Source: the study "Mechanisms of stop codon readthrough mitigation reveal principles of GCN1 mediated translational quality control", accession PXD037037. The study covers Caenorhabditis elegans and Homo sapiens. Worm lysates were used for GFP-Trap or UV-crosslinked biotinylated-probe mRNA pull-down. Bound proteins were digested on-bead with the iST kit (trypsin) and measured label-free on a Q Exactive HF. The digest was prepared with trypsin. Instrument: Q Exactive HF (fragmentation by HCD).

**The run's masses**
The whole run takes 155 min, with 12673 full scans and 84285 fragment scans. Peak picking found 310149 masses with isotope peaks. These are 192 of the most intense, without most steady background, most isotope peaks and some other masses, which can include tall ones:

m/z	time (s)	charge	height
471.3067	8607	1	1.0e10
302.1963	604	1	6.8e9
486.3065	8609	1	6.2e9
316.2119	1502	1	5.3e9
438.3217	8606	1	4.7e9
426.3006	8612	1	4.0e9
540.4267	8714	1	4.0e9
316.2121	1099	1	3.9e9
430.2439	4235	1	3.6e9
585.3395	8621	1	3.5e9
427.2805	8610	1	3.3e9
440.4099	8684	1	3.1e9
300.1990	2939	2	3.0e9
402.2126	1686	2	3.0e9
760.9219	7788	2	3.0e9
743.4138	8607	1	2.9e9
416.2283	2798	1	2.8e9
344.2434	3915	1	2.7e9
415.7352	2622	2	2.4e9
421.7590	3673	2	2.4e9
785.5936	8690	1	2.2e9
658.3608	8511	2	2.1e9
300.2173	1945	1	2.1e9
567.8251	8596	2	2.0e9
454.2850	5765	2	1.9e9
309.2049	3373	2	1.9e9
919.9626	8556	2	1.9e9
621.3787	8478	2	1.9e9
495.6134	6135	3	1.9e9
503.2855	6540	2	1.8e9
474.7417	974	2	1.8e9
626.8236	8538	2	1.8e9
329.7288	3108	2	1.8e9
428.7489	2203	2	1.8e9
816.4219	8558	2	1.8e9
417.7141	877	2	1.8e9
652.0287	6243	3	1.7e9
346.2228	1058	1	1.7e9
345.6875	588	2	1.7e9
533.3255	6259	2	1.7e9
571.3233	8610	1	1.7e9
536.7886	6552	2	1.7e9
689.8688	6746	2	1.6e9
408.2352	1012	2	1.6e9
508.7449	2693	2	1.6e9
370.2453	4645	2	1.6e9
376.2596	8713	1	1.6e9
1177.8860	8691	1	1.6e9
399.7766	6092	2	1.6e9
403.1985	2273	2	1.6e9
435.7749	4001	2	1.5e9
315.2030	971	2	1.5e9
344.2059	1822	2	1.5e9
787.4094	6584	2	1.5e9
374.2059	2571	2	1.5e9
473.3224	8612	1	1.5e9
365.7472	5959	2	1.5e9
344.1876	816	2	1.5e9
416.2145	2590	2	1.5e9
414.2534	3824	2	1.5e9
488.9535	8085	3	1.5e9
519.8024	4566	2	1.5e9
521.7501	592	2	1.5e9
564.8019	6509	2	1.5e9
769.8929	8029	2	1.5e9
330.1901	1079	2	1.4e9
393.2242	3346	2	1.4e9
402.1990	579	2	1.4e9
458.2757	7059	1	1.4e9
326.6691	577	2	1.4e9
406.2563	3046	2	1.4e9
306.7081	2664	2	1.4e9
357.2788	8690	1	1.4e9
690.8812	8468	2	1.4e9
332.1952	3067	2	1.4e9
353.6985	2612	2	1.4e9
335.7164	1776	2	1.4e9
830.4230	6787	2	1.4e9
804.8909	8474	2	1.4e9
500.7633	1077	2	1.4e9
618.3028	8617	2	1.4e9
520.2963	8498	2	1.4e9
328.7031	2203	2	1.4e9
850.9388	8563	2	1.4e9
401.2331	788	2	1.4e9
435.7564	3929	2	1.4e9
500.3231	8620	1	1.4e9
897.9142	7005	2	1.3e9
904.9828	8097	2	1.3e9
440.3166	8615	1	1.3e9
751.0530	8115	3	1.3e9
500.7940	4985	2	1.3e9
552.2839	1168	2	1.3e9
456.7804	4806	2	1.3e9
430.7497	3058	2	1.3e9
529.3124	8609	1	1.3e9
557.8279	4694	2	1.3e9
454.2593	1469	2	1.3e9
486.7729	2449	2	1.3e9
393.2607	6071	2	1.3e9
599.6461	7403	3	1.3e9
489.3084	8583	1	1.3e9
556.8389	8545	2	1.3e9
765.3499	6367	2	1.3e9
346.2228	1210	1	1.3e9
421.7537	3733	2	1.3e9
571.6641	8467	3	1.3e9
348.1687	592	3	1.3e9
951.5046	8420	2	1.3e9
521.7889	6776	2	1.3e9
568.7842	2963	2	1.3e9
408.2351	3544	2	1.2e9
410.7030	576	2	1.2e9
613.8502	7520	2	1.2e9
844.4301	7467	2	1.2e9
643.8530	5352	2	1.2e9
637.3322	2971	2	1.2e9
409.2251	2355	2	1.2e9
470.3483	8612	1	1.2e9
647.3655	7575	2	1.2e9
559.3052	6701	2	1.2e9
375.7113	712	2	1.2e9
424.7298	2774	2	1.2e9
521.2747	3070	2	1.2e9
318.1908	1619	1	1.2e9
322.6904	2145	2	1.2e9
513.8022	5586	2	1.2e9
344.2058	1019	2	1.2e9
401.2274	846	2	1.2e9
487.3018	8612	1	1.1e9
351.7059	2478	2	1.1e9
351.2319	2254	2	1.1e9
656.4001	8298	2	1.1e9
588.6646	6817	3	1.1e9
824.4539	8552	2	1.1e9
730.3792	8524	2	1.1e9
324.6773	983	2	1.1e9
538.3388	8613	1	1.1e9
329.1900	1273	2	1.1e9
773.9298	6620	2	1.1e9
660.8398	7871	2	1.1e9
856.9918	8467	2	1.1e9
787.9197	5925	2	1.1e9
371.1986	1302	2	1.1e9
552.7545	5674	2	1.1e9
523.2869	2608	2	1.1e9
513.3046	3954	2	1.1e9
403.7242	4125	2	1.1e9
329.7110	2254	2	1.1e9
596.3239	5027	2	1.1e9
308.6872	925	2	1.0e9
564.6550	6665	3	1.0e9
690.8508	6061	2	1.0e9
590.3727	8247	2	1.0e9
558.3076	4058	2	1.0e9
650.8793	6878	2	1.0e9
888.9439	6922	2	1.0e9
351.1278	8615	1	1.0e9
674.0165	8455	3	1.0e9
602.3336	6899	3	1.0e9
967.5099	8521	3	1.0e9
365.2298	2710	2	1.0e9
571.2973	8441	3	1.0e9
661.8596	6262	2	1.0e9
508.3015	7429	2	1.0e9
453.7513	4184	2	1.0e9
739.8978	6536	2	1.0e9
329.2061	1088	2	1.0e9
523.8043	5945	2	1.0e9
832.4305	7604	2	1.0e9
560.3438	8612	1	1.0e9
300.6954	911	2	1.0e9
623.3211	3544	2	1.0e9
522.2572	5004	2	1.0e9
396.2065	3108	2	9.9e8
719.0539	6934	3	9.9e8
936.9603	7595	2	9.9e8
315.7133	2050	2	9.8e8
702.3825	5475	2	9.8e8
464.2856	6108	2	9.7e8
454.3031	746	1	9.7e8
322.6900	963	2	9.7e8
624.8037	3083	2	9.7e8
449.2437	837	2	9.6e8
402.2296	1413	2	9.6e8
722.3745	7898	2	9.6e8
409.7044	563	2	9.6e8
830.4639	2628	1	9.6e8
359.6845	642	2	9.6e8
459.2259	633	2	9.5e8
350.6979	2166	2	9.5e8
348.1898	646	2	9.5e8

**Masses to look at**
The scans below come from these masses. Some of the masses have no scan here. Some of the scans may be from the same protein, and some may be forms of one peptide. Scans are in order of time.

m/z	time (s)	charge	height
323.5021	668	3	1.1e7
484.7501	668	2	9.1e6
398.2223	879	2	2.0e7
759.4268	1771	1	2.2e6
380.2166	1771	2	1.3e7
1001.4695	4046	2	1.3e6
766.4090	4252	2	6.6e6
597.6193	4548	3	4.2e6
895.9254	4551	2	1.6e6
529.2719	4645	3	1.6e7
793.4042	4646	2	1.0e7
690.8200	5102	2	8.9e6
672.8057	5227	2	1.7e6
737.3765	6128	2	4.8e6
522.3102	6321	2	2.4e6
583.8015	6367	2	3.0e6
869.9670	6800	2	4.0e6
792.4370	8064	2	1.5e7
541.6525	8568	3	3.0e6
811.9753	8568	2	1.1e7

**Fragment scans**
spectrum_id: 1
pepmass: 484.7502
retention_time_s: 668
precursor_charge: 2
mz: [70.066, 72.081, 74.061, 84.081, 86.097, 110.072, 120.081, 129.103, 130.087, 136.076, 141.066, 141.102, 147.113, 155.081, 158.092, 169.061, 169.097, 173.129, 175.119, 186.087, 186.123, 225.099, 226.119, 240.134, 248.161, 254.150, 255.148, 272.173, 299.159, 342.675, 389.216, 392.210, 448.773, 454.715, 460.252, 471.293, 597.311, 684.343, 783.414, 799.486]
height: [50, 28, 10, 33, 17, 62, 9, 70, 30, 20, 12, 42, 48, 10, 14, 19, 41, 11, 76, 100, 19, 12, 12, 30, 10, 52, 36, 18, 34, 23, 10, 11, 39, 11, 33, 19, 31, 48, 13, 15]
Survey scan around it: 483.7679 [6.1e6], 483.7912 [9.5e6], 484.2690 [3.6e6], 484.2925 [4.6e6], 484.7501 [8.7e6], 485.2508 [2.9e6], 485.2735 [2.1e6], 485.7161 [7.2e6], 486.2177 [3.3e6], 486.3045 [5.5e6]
Call: ANVSHAVDR
Match probability: 0.99
Source protein: Small ribosomal subunit protein uS17m (mrps-17, Q11189)
Peak annotations: 175.119 y1, 389.216 y3, 460.252 y4, 597.311 y5, 299.159 y5++, 684.343 y6, 342.675 y6++, 783.414 y7, 392.210 y7++, 186.087 b2, 169.061 b2-NH3, 158.092 a2, 225.099 internal SH, 72.081 immonium V, 110.072 immonium H

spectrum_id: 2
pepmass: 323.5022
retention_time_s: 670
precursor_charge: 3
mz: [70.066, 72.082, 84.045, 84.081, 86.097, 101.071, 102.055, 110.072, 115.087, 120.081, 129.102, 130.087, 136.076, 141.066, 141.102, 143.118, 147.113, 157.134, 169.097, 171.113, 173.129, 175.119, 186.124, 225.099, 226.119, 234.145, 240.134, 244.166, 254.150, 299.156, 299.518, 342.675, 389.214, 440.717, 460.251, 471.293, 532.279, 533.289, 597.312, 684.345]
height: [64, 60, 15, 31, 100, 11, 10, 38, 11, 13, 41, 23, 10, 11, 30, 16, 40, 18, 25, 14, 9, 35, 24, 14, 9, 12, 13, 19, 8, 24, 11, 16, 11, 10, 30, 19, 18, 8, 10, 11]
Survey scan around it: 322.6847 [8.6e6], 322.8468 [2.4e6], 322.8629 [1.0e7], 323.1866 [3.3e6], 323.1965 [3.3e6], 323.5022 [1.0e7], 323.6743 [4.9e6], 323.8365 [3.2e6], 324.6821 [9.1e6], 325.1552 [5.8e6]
Same neutral mass as scan 1, in a different charge state and at about the same time. Recurring here: that scan's y1, y3, y4, y5, y5++, y6 and y6++.
Call: ANVSHAVDR
Match probability: 0.98
Source protein: Small ribosomal subunit protein uS17m (mrps-17, Q11189)
Peak annotations: 175.119 y1, 389.214 y3, 460.251 y4, 597.312 y5, 299.156 y5++, 684.345 y6, 342.675 y6++, 440.717 y8-NH3++, 72.082 immonium V, 110.072 immonium H

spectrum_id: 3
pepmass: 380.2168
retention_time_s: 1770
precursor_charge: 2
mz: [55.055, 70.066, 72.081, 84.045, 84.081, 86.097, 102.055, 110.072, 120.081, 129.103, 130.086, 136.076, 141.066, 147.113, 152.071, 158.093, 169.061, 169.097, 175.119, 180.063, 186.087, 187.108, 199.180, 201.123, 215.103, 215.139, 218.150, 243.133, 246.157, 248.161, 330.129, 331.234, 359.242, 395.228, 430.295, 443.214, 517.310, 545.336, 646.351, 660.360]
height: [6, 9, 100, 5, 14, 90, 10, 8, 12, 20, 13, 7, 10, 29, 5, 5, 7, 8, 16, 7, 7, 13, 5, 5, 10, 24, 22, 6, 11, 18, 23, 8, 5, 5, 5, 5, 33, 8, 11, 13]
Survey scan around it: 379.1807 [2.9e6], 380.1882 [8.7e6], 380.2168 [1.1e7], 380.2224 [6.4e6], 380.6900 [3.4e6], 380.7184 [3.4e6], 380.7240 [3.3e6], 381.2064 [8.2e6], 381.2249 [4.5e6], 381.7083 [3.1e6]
Call: VDDVIAK
Match probability: 0.99
Source protein: Domain of unknown function WSN domain-containing protein (CELE_M70.3, Q965J8)
Peak annotations: 147.113 y1, 218.150 y2, 331.234 y3, 660.360 y6, 215.103 b2, 330.129 b3, 129.103 y1-H2O, 130.086 y1-NH3, 201.123 y2-NH3, 187.108 a2, 443.214 internal DDVI, 72.081 immonium V, 84.081 immonium K-NH3, 86.097 immonium L/I

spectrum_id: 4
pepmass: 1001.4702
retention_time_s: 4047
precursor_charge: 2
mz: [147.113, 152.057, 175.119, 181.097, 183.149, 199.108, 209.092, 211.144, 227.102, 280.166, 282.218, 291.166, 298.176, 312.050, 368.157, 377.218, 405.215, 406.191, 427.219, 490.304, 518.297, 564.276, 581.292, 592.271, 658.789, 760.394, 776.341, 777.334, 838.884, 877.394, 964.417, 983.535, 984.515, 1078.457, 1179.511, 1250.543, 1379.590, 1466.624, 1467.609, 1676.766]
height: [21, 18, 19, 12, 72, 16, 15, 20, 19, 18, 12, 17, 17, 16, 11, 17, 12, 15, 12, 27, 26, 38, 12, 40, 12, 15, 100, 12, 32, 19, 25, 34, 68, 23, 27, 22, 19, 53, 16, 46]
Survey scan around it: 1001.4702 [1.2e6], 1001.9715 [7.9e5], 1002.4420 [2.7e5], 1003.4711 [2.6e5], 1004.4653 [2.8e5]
Call: EPVPISEATNSTPSGEDGSK
Match probability: 0.99
Source protein: Domain of unknown function WSN domain-containing protein (CELE_M70.3, Q965J8)
Peak annotations: 147.113 y1, 291.166 y3, 406.191 y4, 776.341 y8, 877.394 y9, 964.417 y10, 1078.457 y11, 1179.511 y12, 1250.543 y13, 1379.590 y14, 1466.624 y15, 1676.766 y17, 838.884 y17++, 227.102 b2, 209.092 b2-H2O, 405.215 b4-H2O, 518.297 b5-H2O, 199.108 a2, 298.176 a3, 183.149 internal PI-CO, 211.144 internal PI, 427.219 internal PISE

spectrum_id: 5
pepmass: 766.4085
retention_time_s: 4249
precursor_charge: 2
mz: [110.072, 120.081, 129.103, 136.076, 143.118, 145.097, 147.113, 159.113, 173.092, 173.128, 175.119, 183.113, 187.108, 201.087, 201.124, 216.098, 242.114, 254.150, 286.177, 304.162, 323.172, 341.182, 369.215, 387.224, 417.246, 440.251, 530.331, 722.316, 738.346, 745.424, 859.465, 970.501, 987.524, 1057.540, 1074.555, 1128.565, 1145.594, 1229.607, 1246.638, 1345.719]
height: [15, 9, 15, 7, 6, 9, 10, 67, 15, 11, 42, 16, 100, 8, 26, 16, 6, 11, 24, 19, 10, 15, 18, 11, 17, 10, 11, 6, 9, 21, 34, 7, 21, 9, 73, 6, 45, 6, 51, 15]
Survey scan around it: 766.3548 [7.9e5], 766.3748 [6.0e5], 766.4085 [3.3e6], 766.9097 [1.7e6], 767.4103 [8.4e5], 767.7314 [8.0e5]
Call: SVVTASQNSQLLER
Match probability: 0.99
Source protein: Domain of unknown function WSN domain-containing protein (CELE_M70.3, Q965J8)
Peak annotations: 175.119 y1, 304.162 y2, 417.246 y3, 530.331 y4, 745.424 y6, 859.465 y7, 987.524 y8, 1074.555 y9, 1145.594 y10, 1246.638 y11, 1345.719 y12, 187.108 b2, 286.177 b3, 387.224 b4, 970.501 y8-NH3, 1128.565 y10-NH3, 1229.607 y11-NH3, 369.215 b4-H2O, 440.251 b5-H2O, 159.113 a2, 145.097 internal TA-CO, 173.092 internal TA, 173.128 internal VT-CO, 183.113 internal VT-H2O, 201.124 internal VT, 216.098 internal SQ

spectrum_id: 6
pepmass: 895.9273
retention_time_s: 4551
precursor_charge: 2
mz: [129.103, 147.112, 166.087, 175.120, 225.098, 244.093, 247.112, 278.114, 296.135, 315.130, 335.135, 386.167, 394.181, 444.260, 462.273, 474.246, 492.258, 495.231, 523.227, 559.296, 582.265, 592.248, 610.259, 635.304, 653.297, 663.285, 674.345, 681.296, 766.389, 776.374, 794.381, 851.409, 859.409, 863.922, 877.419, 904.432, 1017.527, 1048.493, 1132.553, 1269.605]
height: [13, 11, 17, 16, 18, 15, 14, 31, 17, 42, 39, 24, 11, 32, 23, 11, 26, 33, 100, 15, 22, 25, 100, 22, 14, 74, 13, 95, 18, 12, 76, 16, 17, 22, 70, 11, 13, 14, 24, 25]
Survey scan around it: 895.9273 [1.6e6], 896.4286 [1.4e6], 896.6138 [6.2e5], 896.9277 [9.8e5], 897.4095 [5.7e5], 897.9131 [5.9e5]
Call: VM(ox)FQHDLTEEEIQR
Match probability: 0.90
Source protein: Serine palmitoyltransferase 1 (sptl-1, P91079)
Peak annotations: 175.120 y1, 674.345 y5, 904.432 y7, 1017.527 y8, 1132.553 y9, 1269.605 y10, 635.304 y10++, 247.112 b2, 394.181 b3, 863.922 precursor-CH4SO++

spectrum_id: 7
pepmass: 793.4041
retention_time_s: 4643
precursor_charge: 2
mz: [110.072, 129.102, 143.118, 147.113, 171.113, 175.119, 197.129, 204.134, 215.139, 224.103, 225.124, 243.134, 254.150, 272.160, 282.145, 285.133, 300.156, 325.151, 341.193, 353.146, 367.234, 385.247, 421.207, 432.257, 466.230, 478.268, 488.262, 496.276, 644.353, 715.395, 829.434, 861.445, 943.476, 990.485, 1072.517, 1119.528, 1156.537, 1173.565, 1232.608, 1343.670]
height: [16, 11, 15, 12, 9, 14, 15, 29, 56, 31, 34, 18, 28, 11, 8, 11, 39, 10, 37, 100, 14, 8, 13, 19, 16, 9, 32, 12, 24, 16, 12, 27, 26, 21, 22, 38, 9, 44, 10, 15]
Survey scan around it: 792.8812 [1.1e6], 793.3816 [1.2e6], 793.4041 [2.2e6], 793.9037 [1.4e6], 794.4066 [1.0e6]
Call: ELGLTENNAGVFHGK
Match probability: 0.99
Source protein: Putative aldehyde dehydrogenase family 7 member A1 homolog (alh-9, P46562)
Peak annotations: 147.113 y1, 204.134 y2, 341.193 y3, 488.262 y4, 644.353 y6, 715.395 y7, 829.434 y8, 943.476 y9, 1072.517 y10, 1173.565 y11, 1343.670 y13, 243.134 b2, 300.156 b3, 129.102 y1-H2O, 1156.537 y11-NH3, 225.124 b2-H2O, 282.145 b3-H2O, 496.276 b5-H2O, 215.139 a2, 272.160 a3, 143.118 internal LG-CO, 171.113 internal LG, 285.133 internal FH, 385.247 internal LGLT, 110.072 immonium H

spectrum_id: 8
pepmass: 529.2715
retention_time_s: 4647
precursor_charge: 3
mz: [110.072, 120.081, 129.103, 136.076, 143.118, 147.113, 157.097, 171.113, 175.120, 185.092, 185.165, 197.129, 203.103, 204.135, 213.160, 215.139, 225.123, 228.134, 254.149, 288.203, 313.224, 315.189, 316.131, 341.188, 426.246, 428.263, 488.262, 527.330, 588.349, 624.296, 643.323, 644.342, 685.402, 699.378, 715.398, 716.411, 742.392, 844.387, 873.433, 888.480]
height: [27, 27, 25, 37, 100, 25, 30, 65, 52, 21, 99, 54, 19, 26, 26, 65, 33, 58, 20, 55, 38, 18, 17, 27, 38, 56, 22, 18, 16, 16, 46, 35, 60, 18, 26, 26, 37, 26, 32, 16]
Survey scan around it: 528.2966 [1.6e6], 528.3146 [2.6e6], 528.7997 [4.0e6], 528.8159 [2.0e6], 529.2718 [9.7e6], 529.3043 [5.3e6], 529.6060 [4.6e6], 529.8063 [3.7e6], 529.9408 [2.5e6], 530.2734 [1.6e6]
Same neutral mass as scan 7, at another charge and at about the same time. Shared peaks include that scan's y1, y2, y3, y4, y6 and y7.
Call: ELGLTENNAGVFHGK
Match probability: 0.99
Source protein: Putative aldehyde dehydrogenase family 7 member A1 homolog (alh-9, P46562)
Peak annotations: 147.113 y1, 204.135 y2, 341.188 y3, 488.262 y4, 644.342 y6, 715.398 y7, 643.323 b6, 129.103 y1-H2O, 225.123 b2-H2O, 215.139 a2, 228.134 internal AGV, 110.072 immonium H, 120.081 immonium F

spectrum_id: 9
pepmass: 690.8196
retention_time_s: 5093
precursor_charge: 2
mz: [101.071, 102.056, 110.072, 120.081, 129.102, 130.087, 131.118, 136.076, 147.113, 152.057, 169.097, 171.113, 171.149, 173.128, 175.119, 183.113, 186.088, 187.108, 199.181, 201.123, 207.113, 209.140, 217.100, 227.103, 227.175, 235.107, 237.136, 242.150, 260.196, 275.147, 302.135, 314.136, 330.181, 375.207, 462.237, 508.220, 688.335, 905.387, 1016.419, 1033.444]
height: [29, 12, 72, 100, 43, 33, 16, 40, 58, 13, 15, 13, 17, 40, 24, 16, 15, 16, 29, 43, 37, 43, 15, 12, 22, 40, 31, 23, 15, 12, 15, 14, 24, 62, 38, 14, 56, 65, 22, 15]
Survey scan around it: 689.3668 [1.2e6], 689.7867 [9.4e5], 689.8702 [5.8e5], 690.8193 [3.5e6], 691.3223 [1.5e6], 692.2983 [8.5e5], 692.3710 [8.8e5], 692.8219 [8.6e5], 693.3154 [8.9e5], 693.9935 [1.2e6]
Call: FSLQGC(cam)PESPMK
Match probability: 0.99
Source protein: Serine palmitoyltransferase 1 (sptl-1, P91079)
Peak annotations: 147.113 y1, 375.207 y3, 462.237 y4, 688.335 y6, 905.387 y8, 1033.444 y9, 235.107 b2, 129.102 y1-H2O, 130.087 y1-NH3, 1016.419 y9-NH3, 508.220 y9-H2O++, 217.100 b2-H2O, 330.181 b3-H2O, 207.113 a2, 173.128 internal SL-CO, 183.113 internal SL-H2O, 186.088 internal QG, 201.123 internal SL, 227.103 internal PE, 242.150 internal LQ, 314.136 internal PES, 101.071 immonium Q, 102.056 immonium E, 120.081 immonium F

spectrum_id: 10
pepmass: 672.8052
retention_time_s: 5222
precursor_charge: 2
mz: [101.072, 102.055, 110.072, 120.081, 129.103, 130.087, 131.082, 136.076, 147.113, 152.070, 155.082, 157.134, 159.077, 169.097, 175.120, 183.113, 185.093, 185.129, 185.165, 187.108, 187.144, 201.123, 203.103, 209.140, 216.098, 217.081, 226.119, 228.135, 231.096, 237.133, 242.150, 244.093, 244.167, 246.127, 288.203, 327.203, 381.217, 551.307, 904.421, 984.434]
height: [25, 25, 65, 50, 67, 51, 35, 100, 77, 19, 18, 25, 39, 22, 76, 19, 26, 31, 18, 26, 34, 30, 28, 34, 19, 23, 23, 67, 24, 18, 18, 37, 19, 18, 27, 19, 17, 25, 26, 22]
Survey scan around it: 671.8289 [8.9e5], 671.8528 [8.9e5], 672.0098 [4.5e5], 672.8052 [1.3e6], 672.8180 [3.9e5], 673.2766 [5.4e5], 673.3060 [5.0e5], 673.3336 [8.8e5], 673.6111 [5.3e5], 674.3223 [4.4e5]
Call: SATTDDIEMFSK
Match probability: 0.90
Source protein: V-type proton ATPase 116 kDa subunit a 4 (vha-7, B2MZD0)
Peak annotations: 147.113 y1, 381.217 y3, 984.434 y8, 159.077 b2, 129.103 y1-H2O, 130.087 y1-NH3, 131.082 a2, 102.055 immonium E, 120.081 immonium F

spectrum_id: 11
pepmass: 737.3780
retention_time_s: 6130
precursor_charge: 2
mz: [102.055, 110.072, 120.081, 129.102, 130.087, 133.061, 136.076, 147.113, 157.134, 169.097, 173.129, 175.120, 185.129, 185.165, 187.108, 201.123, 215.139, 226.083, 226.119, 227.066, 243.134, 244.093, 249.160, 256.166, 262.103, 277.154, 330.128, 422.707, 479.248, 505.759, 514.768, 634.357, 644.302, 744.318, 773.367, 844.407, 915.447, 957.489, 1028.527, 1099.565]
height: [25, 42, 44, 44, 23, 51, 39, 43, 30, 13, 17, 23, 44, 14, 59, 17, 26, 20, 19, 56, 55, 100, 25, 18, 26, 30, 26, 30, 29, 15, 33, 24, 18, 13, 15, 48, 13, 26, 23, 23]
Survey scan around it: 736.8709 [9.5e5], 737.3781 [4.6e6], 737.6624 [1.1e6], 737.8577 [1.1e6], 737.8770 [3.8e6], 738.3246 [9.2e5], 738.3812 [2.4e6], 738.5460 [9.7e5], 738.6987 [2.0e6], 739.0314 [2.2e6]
Call: TVK(cm)EQEALAALEN
Match probability: 0.70
Source protein: Probable ATP synthase subunit g 2, mitochondrial (asg-2, Q18803), if the peptide is right
Peak annotations: 133.061 y1, 262.103 y2, 201.123 b2, 773.367 b6, 844.407 b7, 422.707 b7++, 957.489 b8, 479.248 b8++, 1028.527 b9, 514.768 b9++, 1099.565 b10, 244.093 y2-H2O, 505.759 b9-H2O++, 173.129 a2, 256.166 internal ALA, 102.055 immonium E

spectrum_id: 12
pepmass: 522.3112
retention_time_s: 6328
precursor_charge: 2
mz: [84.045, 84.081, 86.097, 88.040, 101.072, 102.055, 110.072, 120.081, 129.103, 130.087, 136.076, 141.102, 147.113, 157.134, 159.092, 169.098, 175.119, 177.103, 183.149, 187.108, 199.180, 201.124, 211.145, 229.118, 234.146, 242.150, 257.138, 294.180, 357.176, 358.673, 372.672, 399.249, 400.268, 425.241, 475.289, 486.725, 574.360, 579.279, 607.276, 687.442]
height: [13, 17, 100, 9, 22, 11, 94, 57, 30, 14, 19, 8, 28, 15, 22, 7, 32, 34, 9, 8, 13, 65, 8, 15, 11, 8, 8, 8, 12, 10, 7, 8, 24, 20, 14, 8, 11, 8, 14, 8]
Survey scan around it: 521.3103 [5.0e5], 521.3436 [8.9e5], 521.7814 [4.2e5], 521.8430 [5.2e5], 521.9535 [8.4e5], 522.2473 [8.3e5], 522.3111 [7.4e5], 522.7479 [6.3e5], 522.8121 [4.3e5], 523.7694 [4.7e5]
Call: DIQLVGALSK
Match probability: 0.99
Source protein: Kinesin motor domain-containing protein (klp-18, G5EBX0)
Peak annotations: 147.113 y1, 234.146 y2, 475.289 y5, 574.360 y6, 687.442 y7, 229.118 b2, 357.176 b3, 129.103 y1-H2O, 130.087 y1-NH3, 399.249 y8-H2O++, 88.040 a1, 201.124 a2, 242.150 internal GAL, 84.045 immonium Q-NH3, 84.081 immonium K-NH3, 86.097 immonium L/I, 101.072 immonium Q

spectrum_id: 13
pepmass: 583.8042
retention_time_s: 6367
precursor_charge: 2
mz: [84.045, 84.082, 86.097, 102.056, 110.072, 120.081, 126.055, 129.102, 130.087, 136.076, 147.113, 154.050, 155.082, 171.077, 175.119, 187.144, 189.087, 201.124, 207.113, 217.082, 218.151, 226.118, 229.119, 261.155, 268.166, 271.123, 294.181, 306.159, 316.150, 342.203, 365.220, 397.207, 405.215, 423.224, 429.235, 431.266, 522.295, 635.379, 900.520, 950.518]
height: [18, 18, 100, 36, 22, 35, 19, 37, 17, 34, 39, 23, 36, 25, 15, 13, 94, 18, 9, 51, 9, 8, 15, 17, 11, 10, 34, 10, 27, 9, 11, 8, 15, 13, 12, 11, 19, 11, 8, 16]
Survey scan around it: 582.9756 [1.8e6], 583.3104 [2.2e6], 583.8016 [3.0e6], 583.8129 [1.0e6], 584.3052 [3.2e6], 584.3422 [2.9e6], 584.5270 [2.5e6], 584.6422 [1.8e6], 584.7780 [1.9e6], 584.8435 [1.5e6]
Call: SESDLIVEFK
Match probability: 0.99
Source protein: Domain of unknown function WSN domain-containing protein (CELE_M70.3, Q965J8)
Peak annotations: 147.113 y1, 294.181 y2, 423.224 y3, 522.295 y4, 635.379 y5, 950.518 y8, 217.082 b2, 129.102 y1-H2O, 130.087 y1-NH3, 405.215 y3-H2O, 189.087 a2, 201.124 internal DL-CO, 229.119 internal DL, 316.150 internal SDL, 342.203 internal DLI, 429.235 internal SDLI, 84.045 immonium E-H2O, 84.082 immonium K-NH3, 86.097 immonium L/I, 102.056 immonium E, 120.081 immonium F

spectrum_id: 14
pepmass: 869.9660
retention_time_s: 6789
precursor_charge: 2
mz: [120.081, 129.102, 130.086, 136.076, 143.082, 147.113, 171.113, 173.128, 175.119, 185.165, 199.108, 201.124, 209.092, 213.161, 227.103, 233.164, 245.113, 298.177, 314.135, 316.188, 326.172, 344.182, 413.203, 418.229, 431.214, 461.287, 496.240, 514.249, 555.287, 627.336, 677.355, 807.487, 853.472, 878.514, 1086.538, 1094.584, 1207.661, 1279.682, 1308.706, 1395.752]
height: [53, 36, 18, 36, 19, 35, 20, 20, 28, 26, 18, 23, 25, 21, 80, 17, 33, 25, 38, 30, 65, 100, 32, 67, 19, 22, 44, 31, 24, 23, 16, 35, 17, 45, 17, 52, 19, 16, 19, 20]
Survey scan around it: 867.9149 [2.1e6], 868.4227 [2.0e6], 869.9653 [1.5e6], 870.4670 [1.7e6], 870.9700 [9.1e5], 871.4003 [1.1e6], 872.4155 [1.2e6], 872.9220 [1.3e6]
Call: (ac)-TTVSTISEPILHPSSK
Match probability: 0.99
Source protein: V-type proton ATPase 116 kDa subunit a 4 (vha-7, B2MZD0)
Peak annotations: 147.113 y1, 418.229 y4, 555.287 y5, 878.514 y8, 1094.584 y10, 1207.661 y11, 1308.706 y12, 1395.752 y13, 245.113 b2, 344.182 b3, 431.214 b4, 129.102 y1-H2O, 130.086 y1-NH3, 227.103 b2-H2O, 326.172 b3-H2O, 413.203 b4-H2O, 514.249 b5-H2O, 627.336 b6-H2O, 316.188 a3, 173.128 internal TV-CO, 201.124 internal TV, 314.135 internal SEP, 461.287 internal PILH

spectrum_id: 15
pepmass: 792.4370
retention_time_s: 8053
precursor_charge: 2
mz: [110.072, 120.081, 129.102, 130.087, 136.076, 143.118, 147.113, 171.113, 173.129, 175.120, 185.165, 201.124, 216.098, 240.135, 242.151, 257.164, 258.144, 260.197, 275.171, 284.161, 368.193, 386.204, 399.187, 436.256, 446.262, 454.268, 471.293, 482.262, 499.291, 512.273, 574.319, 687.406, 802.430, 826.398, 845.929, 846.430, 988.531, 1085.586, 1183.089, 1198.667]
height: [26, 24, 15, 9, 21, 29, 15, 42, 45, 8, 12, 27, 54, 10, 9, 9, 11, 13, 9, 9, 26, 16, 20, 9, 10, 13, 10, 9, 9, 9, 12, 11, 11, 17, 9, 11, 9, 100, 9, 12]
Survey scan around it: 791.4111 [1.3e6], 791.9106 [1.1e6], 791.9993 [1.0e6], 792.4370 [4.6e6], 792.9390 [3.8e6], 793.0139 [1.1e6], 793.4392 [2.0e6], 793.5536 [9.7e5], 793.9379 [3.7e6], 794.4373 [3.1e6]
Call: GLSQLPSVDIQADLK
Match probability: 0.99
Source protein: Domain of unknown function WSN domain-containing protein (CELE_M70.3, Q965J8)
Peak annotations: 147.113 y1, 260.197 y2, 446.262 y4, 574.319 y5, 687.406 y6, 802.430 y7, 988.531 y9, 1085.586 y10, 1198.667 y11, 171.113 b2, 258.144 b3, 386.204 b4, 499.291 b5, 129.102 y1-H2O, 130.087 y1-NH3, 240.135 b3-H2O, 368.193 b4-H2O, 482.262 b5-NH3, 143.118 a2, 471.293 a5, 173.129 internal LS-CO, 201.124 internal LS, 216.098 internal SQ, 242.151 internal QL, 284.161 internal PSV, 399.187 internal PSVD, 512.273 internal PSVDI

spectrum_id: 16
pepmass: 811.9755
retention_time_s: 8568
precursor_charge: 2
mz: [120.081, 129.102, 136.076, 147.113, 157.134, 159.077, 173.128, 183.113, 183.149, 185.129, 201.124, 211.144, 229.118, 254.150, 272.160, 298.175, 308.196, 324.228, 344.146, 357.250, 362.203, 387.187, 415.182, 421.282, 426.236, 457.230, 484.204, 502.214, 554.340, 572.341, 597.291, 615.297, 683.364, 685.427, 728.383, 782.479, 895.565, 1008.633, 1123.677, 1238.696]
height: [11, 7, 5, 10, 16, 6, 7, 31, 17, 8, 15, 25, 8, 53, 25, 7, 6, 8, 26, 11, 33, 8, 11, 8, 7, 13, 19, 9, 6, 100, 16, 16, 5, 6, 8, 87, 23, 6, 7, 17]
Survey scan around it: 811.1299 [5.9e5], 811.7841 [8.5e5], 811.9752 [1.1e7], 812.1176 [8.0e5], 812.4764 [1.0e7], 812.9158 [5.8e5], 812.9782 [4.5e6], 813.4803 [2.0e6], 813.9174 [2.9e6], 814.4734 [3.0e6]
Call: ISAIDDLLPLPISQK
Match probability: 0.99
Source protein: Domain of unknown function WSN domain-containing protein (CELE_M70.3, Q965J8)
Peak annotations: 147.113 y1, 362.203 y3, 572.341 y5, 685.427 y6, 782.479 y7, 895.565 y8, 1123.677 y10, 1238.696 y11, 201.124 b2, 272.160 b3, 615.297 b6, 728.383 b7, 129.102 y1-H2O, 183.113 b2-H2O, 254.150 b3-H2O, 597.291 b6-H2O, 173.128 a2, 157.134 internal AI-CO, 159.077 internal SA, 183.149 internal LP-CO, 185.129 internal AI, 211.144 internal LP, 229.118 internal ID, 298.175 internal PIS, 308.196 internal PLP, 324.228 internal LLP, 344.146 internal IDD, 387.187 internal SAID, 415.182 internal AIDD, 421.282 internal LPLP, 426.236 internal PISQ, 457.230 internal IDDL

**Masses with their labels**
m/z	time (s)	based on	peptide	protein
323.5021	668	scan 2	ANVSHAVDR	mrps-17
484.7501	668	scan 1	ANVSHAVDR	mrps-17
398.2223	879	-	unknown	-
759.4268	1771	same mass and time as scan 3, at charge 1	VDDVIAK	Domain of unknown function WSN domain-containing protein (Q965J8)
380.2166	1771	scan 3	VDDVIAK	Domain of unknown function WSN domain-containing protein (Q965J8)
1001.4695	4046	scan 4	EPVPISEATNSTPSGEDGSK	Domain of unknown function WSN domain-containing protein (Q965J8)
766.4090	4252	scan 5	SVVTASQNSQLLER	Domain of unknown function WSN domain-containing protein (Q965J8)
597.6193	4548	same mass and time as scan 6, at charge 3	VM(ox)FQHDLTEEEIQR	sptl-1
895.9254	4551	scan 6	VM(ox)FQHDLTEEEIQR	sptl-1
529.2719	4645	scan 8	ELGLTENNAGVFHGK	alh-9
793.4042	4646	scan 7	ELGLTENNAGVFHGK	alh-9
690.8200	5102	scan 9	FSLQGC(cam)PESPMK	sptl-1
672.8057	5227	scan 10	SATTDDIEMFSK	vha-7
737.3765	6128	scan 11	TVK(cm)EQEALAALEN (uncertain)	asg-2, if the peptide is right
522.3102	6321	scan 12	DIQLVGALSK	klp-18
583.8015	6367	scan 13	SESDLIVEFK	Domain of unknown function WSN domain-containing protein (Q965J8)
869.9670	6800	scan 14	(ac)-TTVSTISEPILHPSSK	vha-7
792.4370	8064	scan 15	GLSQLPSVDIQADLK	Domain of unknown function WSN domain-containing protein (Q965J8)
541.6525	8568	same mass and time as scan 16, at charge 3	ISAIDDLLPLPISQK	Domain of unknown function WSN domain-containing protein (Q965J8)
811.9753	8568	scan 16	ISAIDDLLPLPISQK	Domain of unknown function WSN domain-containing protein (Q965J8)

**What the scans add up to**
- Scans 3, 4, 5, 13, 15 and 16: 6 peptides of Domain of unknown function WSN domain-containing protein (CELE_M70.3, Q965J8). These scans cover residues 157-163, 439-452, 510-519, 703-732 and 867-886 of its 915 residues.
- Scans 6 and 9: 2 peptides of Serine palmitoyltransferase 1 (sptl-1, P91079). These scans cover residues 374-385 and 433-446 of its 458 residues.
- Scans 10 and 14: 2 peptides of V-type proton ATPase 116 kDa subunit a 4 (vha-7, B2MZD0). These scans cover residues 246-261 and 445-456 of its 1210 residues.